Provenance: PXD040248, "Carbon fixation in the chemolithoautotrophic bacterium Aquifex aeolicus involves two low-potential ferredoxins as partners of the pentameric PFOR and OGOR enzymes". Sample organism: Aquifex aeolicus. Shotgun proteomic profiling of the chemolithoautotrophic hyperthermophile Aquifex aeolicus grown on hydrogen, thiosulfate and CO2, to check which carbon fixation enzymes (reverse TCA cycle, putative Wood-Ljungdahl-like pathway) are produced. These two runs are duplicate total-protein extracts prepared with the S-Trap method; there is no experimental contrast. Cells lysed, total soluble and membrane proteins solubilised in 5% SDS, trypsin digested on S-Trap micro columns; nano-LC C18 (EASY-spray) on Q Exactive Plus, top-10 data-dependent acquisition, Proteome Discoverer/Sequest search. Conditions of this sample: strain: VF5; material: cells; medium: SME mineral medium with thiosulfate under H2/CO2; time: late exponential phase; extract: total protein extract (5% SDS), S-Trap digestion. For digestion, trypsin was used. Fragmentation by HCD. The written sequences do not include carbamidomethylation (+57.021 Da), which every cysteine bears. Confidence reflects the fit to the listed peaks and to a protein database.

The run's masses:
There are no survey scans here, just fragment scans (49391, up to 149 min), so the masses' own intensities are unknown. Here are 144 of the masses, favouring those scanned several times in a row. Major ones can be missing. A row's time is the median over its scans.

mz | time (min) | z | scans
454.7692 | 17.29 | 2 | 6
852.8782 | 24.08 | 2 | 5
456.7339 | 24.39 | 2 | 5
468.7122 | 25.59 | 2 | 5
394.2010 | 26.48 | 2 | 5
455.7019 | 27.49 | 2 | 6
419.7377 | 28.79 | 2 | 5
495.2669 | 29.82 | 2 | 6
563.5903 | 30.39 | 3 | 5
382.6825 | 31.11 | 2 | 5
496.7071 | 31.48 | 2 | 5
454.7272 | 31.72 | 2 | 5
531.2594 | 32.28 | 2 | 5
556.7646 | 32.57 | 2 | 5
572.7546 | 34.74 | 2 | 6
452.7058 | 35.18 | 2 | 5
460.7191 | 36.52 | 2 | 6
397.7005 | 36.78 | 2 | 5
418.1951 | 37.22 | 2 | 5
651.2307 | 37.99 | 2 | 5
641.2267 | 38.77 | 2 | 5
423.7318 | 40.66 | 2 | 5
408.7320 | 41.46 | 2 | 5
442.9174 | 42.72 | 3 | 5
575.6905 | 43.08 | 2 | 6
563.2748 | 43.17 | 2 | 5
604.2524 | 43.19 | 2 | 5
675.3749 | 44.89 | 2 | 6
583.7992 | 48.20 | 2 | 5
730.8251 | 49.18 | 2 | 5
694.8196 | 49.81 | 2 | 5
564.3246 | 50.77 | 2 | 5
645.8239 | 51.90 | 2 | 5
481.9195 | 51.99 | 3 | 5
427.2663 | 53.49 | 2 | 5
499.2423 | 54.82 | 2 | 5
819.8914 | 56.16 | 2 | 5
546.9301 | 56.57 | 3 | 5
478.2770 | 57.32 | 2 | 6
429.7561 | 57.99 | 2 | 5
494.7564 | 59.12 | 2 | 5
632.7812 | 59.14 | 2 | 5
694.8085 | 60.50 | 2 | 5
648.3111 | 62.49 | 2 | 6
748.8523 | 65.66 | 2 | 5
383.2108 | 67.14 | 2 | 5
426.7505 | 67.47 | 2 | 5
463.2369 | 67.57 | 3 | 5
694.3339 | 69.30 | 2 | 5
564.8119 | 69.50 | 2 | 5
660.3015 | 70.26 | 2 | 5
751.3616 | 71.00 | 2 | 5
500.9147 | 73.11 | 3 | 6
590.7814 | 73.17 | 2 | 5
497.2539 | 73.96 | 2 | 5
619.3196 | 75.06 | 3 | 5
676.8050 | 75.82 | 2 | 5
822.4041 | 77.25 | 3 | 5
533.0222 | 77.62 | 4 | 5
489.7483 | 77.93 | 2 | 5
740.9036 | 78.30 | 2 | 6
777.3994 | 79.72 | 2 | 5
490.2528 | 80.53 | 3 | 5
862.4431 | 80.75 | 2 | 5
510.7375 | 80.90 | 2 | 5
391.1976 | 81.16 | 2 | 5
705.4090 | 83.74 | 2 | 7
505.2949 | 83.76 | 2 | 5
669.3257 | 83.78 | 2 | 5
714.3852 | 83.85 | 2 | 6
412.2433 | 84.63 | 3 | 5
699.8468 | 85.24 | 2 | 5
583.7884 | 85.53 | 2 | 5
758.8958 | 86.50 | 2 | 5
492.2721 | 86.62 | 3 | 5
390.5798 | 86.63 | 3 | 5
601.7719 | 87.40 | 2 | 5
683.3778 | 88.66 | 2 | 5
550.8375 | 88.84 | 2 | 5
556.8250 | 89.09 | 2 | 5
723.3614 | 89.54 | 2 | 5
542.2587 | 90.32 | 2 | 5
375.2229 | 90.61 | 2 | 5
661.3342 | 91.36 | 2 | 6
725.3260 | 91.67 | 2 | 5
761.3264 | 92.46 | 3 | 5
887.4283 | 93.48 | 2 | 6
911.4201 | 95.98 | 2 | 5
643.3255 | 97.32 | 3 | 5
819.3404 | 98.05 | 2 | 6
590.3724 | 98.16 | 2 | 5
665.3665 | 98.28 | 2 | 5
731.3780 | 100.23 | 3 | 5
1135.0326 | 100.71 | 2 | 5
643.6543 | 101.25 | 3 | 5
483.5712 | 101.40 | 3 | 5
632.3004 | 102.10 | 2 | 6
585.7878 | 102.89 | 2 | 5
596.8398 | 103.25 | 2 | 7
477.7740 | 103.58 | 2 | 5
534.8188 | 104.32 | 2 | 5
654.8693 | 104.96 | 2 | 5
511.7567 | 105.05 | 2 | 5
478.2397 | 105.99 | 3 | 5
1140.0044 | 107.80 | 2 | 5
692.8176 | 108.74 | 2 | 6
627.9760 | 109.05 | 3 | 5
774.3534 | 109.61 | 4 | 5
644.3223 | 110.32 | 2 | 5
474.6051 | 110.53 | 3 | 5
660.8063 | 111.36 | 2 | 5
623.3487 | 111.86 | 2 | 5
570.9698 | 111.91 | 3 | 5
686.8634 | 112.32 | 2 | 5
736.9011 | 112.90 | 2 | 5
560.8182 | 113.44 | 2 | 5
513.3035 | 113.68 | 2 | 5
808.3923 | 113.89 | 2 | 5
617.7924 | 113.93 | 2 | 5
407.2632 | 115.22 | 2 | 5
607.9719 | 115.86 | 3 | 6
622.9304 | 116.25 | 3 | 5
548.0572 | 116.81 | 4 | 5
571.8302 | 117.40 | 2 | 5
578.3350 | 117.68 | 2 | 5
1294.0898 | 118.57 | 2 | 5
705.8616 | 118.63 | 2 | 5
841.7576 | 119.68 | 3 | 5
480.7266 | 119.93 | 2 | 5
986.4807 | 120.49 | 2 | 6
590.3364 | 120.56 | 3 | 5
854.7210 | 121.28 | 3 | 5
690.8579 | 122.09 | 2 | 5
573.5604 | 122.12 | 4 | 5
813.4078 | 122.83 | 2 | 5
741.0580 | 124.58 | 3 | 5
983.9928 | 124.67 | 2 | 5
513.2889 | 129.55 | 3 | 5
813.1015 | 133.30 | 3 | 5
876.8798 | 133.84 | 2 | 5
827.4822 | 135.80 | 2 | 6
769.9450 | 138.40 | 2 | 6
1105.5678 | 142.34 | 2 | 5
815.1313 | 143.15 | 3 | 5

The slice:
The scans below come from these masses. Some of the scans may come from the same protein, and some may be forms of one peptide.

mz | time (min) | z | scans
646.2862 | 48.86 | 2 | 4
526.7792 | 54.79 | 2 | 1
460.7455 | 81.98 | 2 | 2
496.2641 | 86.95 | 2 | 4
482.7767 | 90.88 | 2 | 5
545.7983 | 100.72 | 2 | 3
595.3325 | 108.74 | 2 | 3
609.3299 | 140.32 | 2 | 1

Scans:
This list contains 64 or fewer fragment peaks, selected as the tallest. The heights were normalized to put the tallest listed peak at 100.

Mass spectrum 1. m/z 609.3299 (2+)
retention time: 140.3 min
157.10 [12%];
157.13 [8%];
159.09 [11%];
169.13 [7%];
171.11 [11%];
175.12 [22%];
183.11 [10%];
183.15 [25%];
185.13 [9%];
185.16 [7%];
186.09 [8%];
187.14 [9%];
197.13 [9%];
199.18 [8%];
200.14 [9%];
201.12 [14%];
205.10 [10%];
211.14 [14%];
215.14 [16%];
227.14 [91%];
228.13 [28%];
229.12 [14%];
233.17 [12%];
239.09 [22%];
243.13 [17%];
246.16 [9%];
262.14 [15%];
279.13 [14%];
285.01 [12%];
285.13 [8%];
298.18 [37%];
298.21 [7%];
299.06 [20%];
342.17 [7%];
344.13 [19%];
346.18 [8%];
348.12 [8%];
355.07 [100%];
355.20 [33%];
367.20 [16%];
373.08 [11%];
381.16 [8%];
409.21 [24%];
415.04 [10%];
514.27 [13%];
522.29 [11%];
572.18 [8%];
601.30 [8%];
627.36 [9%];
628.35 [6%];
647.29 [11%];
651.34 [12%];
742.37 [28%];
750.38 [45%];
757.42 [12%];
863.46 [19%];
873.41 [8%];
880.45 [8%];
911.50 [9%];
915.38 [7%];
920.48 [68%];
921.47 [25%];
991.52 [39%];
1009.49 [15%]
Candidate: [+27.9949]-VVAGINNLFDK [85%] / other [15%]
From: Outer membrane protein c (oprC, O66812)
Assignments: 227.14 b2 | 920.48 y8 | 750.38 y6 | 991.52 y9 | 298.18 b3 | 355.20 b4 | 228.13 int(VAG) | 409.21 y3 | 863.46 y7 | 262.14 y2 | 522.29 y4

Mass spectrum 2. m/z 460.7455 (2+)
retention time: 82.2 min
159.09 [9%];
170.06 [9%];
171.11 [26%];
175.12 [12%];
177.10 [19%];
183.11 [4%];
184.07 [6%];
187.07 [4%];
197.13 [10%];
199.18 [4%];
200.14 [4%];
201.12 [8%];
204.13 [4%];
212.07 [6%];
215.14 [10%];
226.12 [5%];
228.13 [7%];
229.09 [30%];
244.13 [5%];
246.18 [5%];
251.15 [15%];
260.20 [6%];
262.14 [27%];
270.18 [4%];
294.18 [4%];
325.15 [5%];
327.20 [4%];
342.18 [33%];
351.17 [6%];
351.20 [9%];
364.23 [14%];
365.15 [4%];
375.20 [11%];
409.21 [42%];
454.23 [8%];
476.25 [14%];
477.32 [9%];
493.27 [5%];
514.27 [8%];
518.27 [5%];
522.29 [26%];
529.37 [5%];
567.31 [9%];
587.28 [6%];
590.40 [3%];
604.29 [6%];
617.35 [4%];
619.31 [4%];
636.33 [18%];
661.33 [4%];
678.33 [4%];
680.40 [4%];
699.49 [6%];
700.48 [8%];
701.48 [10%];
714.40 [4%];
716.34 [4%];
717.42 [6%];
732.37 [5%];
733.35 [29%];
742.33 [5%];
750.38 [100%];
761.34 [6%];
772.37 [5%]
Relative to scan 1, the neutral mass is about 297.17 Da lighter. The peaks in common include that scan's y2, y3, y4 and y6.
Candidate: GINNLFDK [99%]
From: Outer membrane protein c (oprC, O66812)
Assignments: 750.38 y6 | 409.21 y3 | 342.18 int(INN) | 229.09 int(NN) | 733.35 y6-17 | 262.14 y2 | 171.11 b2 | 522.29 y4 | 636.33 y5 | 228.13 int(IN) | 732.37 y6-18 | 244.13 y2-18 | 619.31 y5-17 | 200.14 int(IN-28)

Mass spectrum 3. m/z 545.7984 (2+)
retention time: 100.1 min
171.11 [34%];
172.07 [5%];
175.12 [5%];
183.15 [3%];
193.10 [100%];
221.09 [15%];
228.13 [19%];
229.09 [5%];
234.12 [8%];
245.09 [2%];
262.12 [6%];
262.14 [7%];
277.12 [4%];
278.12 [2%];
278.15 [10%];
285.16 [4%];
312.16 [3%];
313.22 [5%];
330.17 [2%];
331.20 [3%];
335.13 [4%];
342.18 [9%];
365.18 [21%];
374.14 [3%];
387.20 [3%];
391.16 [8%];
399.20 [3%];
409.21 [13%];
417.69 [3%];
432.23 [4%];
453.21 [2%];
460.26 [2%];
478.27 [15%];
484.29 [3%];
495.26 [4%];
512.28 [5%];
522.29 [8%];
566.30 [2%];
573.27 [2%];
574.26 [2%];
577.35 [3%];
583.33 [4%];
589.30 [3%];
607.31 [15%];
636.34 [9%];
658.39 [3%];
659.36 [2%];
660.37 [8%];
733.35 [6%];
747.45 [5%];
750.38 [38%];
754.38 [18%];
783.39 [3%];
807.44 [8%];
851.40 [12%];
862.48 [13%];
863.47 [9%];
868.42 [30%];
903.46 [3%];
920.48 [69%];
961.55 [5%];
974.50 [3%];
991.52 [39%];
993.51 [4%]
Compared with scan 2, this peptide measures about 170.11 Da heavier. Recurring here: scan 2's y2, y3, y4, y5 and y6.
Candidate: VAGINNLFDK [99%]
From: Outer membrane protein c (oprC, O66812)
Assignments: 920.48 y8 | 991.52 y9 | 750.38 y6 | 171.11 b2 | 228.13 b3 | 409.21 y3 | 636.34 y5 | 342.18 int(INN) | 522.29 y4 | 262.14 y2 | 733.35 y6-17 | 285.16 int(GIN) | 903.46 y8-17 | 399.20 int(GINN)

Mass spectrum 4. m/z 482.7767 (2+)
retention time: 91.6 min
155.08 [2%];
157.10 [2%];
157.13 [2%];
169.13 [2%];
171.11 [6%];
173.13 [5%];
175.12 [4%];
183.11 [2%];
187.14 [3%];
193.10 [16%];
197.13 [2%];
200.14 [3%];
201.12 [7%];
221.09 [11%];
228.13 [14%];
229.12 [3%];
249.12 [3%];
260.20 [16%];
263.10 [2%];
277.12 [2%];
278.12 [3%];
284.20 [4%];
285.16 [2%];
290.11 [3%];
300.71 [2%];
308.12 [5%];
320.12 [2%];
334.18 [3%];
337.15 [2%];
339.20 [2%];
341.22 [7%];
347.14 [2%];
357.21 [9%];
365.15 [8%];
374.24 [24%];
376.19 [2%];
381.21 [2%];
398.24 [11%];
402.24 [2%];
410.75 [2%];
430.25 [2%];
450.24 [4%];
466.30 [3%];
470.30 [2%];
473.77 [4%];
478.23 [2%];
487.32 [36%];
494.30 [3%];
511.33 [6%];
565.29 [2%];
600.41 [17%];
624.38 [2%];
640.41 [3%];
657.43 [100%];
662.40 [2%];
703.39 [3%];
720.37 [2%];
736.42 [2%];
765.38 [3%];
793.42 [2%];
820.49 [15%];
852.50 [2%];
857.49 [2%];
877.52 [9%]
Candidate: SGYGIINLK [99%]
From: Outer membrane protein c (oprC, O66812)
Assignments: 657.43 y6 | 487.32 y4 | 374.24 y3 | 600.41 y5 | 193.10 int(GY-28) | 260.20 y2 | 820.49 y7 | 228.13 int(IN) | 398.24 int(GIIN) | 221.09 int(GY) | 357.21 y3-17 | 877.52 y8 | 365.15 b4 | 341.22 int(IIN) | 171.11 int(GI) | 308.12 b3 | 450.24 a5 | 473.77 prec-18^2+ | 284.20 int(GII) | 200.14 int(IN-28) | 334.18 int(YGI) | 278.12 int(GYG) | 290.11 b3-18 | 640.41 y6-17 | 410.75 y7^2+ | 470.30 y4-17 | 347.14 b4-18 | 337.15 a4 | 478.23 b5 | 402.24 y7-17^2+ | 300.71 y5^2+

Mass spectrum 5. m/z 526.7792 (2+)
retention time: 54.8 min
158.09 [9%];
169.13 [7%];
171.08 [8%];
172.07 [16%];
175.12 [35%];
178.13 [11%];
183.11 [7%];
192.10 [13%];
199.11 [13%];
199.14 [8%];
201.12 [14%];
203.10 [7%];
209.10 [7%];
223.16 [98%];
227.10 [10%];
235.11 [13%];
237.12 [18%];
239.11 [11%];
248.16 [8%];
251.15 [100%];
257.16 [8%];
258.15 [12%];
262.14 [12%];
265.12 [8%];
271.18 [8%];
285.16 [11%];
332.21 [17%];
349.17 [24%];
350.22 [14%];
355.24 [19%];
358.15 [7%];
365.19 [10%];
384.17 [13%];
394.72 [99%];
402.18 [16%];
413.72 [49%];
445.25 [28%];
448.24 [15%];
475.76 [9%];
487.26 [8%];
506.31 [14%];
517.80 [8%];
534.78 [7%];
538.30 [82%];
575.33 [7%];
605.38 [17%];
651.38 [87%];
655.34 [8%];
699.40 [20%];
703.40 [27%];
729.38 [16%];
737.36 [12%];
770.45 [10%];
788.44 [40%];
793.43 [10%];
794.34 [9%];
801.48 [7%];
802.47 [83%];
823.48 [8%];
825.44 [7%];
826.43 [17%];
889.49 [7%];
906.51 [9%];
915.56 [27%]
Candidate: YTHLSYLR [99%]
From: Outer membrane protein c (oprC, O66812)
Assignments: 394.72 y6^2+ | 651.38 y5 | 538.30 y4 | 788.44 y6 | 175.12 y1 | 445.25 y7^2+ | 237.12 a2 | 402.18 b3 | 384.17 b3-18 | 158.09 y1-17 | 271.18 y2-17 | 265.12 b2 | 889.49 y7

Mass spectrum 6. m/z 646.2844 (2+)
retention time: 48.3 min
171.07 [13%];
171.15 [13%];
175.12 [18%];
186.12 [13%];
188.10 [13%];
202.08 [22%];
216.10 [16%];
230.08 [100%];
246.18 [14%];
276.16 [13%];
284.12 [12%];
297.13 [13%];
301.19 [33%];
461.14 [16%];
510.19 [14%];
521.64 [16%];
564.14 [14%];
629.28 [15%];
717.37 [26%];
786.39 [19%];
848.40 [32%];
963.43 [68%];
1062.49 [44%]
Candidate: DNVDSDLQEEK [80%] / other [20%]
From: Outer membrane protein c (oprC, O66812), if the peptide is right
Assignments: 230.08 b2 | 963.43 y8 | 1062.49 y9 | 848.40 y7 | 202.08 a2 | 276.16 y2

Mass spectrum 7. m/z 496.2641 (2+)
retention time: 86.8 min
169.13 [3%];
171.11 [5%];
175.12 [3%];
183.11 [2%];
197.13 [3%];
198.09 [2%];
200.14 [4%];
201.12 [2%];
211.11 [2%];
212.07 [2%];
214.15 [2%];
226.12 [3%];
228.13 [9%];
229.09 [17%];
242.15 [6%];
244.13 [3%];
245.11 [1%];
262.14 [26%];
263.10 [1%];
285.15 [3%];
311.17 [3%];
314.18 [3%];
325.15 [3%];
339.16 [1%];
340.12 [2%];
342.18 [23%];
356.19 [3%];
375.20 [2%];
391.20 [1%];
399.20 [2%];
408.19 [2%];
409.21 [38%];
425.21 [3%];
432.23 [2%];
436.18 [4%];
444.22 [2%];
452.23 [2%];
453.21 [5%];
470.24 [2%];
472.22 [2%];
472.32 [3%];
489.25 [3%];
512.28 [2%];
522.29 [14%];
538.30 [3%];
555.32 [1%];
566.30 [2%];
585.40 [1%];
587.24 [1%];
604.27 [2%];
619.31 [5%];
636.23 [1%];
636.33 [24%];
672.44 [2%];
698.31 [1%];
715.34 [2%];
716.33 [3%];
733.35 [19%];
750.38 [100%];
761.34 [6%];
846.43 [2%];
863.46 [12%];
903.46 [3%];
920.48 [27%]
Relative to scan 2, this peptide measures about 71.04 Da heavier. Recurring here: scan 2's y2, y3, y4, y5 and y6. Shifted by that mass: scan 2's b2 to 242.15 (b3 here).
Candidate: AGINNLFDK [99%]
From: Outer membrane protein c (oprC, O66812)
Assignments: 750.38 y6 | 409.21 y3 | 920.48 y8 | 262.14 y2 | 636.33 y5 | 342.18 int(INN) | 733.35 y6-17 | 229.09 int(NN) | 522.29 y4 | 863.46 y7 | 228.13 int(IN) | 242.15 b3 | 171.11 int(GI) | 453.21 b5-17 | 619.31 y5-17 | 200.14 int(IN-28) | 244.13 y2-18 | 903.46 y8-17 | 285.15 int(GIN) | 356.19 b4 | 489.25 int(NNLF) | 375.20 int(NLF) | 214.15 a3 | 846.43 y7-17 | 470.24 b5 | 452.23 y8-17^2+ | 432.23 y7^2+ | 566.30 b6-17 | 399.20 int(GINN) | 245.11 y2-17 | 263.10 int(FD) | 391.20 y3-18 | 339.16 b4-17

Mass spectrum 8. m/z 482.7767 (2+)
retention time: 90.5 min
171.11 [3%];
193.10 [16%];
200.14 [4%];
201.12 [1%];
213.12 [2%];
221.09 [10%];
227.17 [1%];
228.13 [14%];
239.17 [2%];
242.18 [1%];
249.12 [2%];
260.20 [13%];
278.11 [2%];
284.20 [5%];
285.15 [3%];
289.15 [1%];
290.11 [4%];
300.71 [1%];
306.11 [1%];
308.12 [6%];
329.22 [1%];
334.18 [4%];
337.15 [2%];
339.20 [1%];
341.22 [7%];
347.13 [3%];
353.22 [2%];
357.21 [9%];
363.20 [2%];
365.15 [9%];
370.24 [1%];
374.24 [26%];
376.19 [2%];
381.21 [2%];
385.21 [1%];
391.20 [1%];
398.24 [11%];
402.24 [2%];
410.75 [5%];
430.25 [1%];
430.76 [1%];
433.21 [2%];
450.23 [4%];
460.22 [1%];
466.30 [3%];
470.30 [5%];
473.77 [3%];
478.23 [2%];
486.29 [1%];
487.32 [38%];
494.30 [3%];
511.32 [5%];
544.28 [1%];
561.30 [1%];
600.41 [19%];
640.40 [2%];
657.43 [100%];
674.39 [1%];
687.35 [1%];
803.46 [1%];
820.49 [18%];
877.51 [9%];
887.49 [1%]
Same precursor as scan 4. Shared peaks include that scan's y3, y4, y5, y5^2+, y6, y7, y7^2+ and y8.
Candidate: SGYGIINLK [99%]
From: Outer membrane protein c (oprC, O66812)
Assignments: 657.43 y6 | 487.32 y4 | 374.24 y3 | 600.41 y5 | 820.49 y7 | 193.10 int(GY-28) | 228.13 int(IN) | 260.20 y2 | 398.24 int(GIIN) | 221.09 int(GY) | 365.15 b4 | 877.51 y8 | 357.21 y3-17 | 341.22 int(IIN) | 308.12 b3 | 410.75 y7^2+ | 284.20 int(GII) | 470.30 y4-17 | 200.14 int(IN-28) | 450.23 a5 | 290.11 b3-18 | 334.18 int(YGI) | 473.77 prec-18^2+ | 171.11 int(GI) | 347.13 b4-18 | 402.24 y7-17^2+ | 278.11 int(GYG) | 478.23 b5 | 640.40 y6-17 | 337.15 a4 | 242.18 y2-18 | 227.17 int(II) | 391.20 int(GYGI) | 687.35 b7-18 | 460.22 b5-18 | 300.71 y5^2+ | 803.46 y7-17 | 329.22 y6^2+

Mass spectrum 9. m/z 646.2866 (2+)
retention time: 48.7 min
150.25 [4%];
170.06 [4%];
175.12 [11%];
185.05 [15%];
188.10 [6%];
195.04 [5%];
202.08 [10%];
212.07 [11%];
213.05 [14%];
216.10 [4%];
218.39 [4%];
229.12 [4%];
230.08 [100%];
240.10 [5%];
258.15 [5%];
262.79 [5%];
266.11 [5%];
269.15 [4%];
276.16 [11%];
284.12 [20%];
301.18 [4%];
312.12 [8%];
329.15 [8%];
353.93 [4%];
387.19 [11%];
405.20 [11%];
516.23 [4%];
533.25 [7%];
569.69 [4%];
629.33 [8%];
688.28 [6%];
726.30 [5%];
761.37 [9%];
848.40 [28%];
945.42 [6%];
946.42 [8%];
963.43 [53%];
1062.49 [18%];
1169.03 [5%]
Candidate: DNVDSDLQEEK [99%]
From: Outer membrane protein c (oprC, O66812)
Assignments: 230.08 b2 | 963.43 y8 | 848.40 y7 | 1062.49 y9 | 213.05 b2-17 | 212.07 b2-18 | 387.19 y3-18 | 276.16 y2 | 405.20 y3 | 202.08 a2 | 761.37 y6 | 312.12 b3-17 | 329.15 b3 | 533.25 y4 | 945.42 y8-18 | 258.15 y2-18 | 516.23 y4-17 | 229.12 int(DL)

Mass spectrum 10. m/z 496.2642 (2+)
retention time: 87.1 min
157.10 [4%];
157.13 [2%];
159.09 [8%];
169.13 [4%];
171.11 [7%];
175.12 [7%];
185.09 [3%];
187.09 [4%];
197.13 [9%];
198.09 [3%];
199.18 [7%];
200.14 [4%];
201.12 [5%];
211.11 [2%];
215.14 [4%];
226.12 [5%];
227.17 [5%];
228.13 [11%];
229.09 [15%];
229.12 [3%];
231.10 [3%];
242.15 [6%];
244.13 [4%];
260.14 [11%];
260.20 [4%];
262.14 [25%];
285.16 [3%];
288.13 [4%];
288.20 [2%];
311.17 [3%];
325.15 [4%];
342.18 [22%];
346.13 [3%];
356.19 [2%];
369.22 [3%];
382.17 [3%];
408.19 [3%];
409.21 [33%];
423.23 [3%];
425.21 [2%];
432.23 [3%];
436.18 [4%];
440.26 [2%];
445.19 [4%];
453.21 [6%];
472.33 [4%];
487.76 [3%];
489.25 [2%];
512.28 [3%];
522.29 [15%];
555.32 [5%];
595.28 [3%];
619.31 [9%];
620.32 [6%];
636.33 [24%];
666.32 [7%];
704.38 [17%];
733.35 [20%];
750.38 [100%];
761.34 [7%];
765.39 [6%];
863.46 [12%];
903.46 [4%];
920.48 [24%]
The same precursor as scan 7 and at about the same time. The peaks in common include that scan's y2, y3, y4, y5, y6, y7, y7^2+ and y8.
Candidate: AGINNLFDK [99%]
From: Outer membrane protein c (oprC, O66812)
Assignments: 750.38 y6 | 409.21 y3 | 262.14 y2 | 920.48 y8 | 636.33 y5 | 342.18 int(INN) | 733.35 y6-17 | 229.09 int(NN) | 522.29 y4 | 863.46 y7 | 228.13 int(IN) | 619.31 y5-17 | 171.11 int(GI) | 242.15 b3 | 453.21 b5-17 | 903.46 y8-17 | 244.13 y2-18 | 200.14 int(IN-28) | 285.16 int(GIN) | 432.23 y7^2+ | 356.19 b4 | 489.25 int(NNLF)

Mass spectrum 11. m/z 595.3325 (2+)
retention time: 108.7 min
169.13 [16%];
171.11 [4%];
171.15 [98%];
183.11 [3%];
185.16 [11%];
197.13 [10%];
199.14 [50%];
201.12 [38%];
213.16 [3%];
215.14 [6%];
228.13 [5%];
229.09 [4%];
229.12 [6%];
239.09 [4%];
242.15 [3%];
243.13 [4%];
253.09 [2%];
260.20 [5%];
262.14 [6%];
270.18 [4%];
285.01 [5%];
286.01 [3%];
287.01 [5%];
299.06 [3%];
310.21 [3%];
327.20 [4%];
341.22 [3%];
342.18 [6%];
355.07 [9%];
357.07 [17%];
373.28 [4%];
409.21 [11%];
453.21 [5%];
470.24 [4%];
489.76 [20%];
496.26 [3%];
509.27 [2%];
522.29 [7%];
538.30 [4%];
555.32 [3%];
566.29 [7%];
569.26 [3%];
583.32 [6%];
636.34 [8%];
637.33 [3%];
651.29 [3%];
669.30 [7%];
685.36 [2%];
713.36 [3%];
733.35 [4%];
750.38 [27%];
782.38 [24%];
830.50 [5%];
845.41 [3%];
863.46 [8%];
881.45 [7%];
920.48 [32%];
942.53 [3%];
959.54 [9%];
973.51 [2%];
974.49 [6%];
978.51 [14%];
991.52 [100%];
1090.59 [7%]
Against scan 1, this peptide measures about 27.99 Da lighter. Recurring here: scan 1's y2, y3, y4, y6, y7, y8 and y9. Moved by the same mass: scan 1's b2 to 199.14, b3 to 270.18, b4 to 327.20.
Candidate: VVAGINNLFDK [99%]
From: Outer membrane protein c (oprC, O66812)
Assignments: 991.52 y9 | 171.15 a2 | 199.14 b2 | 920.48 y8 | 750.38 y6 | 409.21 y3 | 636.34 y5 | 863.46 y7 | 1090.59 y10 | 522.29 y4 | 262.14 y2 | 974.49 y9-17 | 342.18 int(INN) | 228.13 int(IN) | 270.18 b3 | 733.35 y6-17 | 327.20 b4 | 229.09 int(NN) | 242.15 int(AGI) | 341.22 int(VAGI) | 496.26 y9^2+ | 973.51 y9-18
Likely co-fragmented peptide: LVPVLCGSAFK, charge 2, m/z 595.83; its peaks: 213.16 b2 | 310.21 b3 | 509.27 y5 | 669.30 y6 | 782.38 y7 | 881.45 y8 | 978.51 y9

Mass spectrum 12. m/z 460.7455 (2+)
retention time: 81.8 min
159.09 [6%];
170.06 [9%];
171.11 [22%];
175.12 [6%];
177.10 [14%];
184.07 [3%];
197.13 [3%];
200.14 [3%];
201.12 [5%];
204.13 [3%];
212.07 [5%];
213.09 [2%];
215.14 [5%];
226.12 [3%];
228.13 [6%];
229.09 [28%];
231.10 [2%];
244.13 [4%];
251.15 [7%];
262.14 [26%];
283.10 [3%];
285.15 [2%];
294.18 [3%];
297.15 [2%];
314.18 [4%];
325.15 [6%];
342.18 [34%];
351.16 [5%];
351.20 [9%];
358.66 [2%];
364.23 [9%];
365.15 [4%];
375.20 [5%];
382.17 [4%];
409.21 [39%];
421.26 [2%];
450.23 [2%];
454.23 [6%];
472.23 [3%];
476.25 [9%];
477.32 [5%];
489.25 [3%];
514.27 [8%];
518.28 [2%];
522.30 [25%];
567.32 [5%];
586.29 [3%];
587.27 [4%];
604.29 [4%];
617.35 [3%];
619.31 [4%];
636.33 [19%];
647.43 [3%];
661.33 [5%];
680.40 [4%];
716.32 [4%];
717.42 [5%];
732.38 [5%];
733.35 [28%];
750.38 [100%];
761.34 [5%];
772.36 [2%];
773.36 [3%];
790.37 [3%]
Same precursor as scan 2 and at about the same time. The peaks in common include scan 2's b2, y2, y3, y4, y5 and y6.
Candidate: GINNLFDK [99%]
From: Outer membrane protein c (oprC, O66812)
Assignments: 750.38 y6 | 409.21 y3 | 342.18 int(INN) | 229.09 int(NN) | 733.35 y6-17 | 262.14 y2 | 522.30 y4 | 171.11 b2 | 636.33 y5 | 228.13 int(IN) | 375.20 int(NLF) | 619.31 y5-17 | 382.17 b4-17 | 244.13 y2-18 | 200.14 int(IN-28) | 489.25 int(NNLF) | 285.15 b3

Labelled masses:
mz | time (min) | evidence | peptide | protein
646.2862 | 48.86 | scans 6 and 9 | DNVDSDLQEEK | oprC
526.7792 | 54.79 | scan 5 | YTHLSYLR | oprC
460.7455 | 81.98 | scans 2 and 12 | GINNLFDK | oprC
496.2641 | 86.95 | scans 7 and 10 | AGINNLFDK | oprC
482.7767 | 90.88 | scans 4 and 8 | SGYGIINLK | oprC
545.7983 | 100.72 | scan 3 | VAGINNLFDK | oprC
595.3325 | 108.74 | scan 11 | VVAGINNLFDK | oprC
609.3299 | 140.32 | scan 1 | [+27.9949]-VVAGINNLFDK | oprC

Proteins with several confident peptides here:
- Scans 1, 2, 3, 4, 5, 7, 8, 9, 10, 11 and 12: 7 peptides of Outer membrane protein c (oprC, O66812). These scans cover residues 606-616, 618-626, 636-646 and 649-656 of its 680 residues. Scan 6 may belong here too.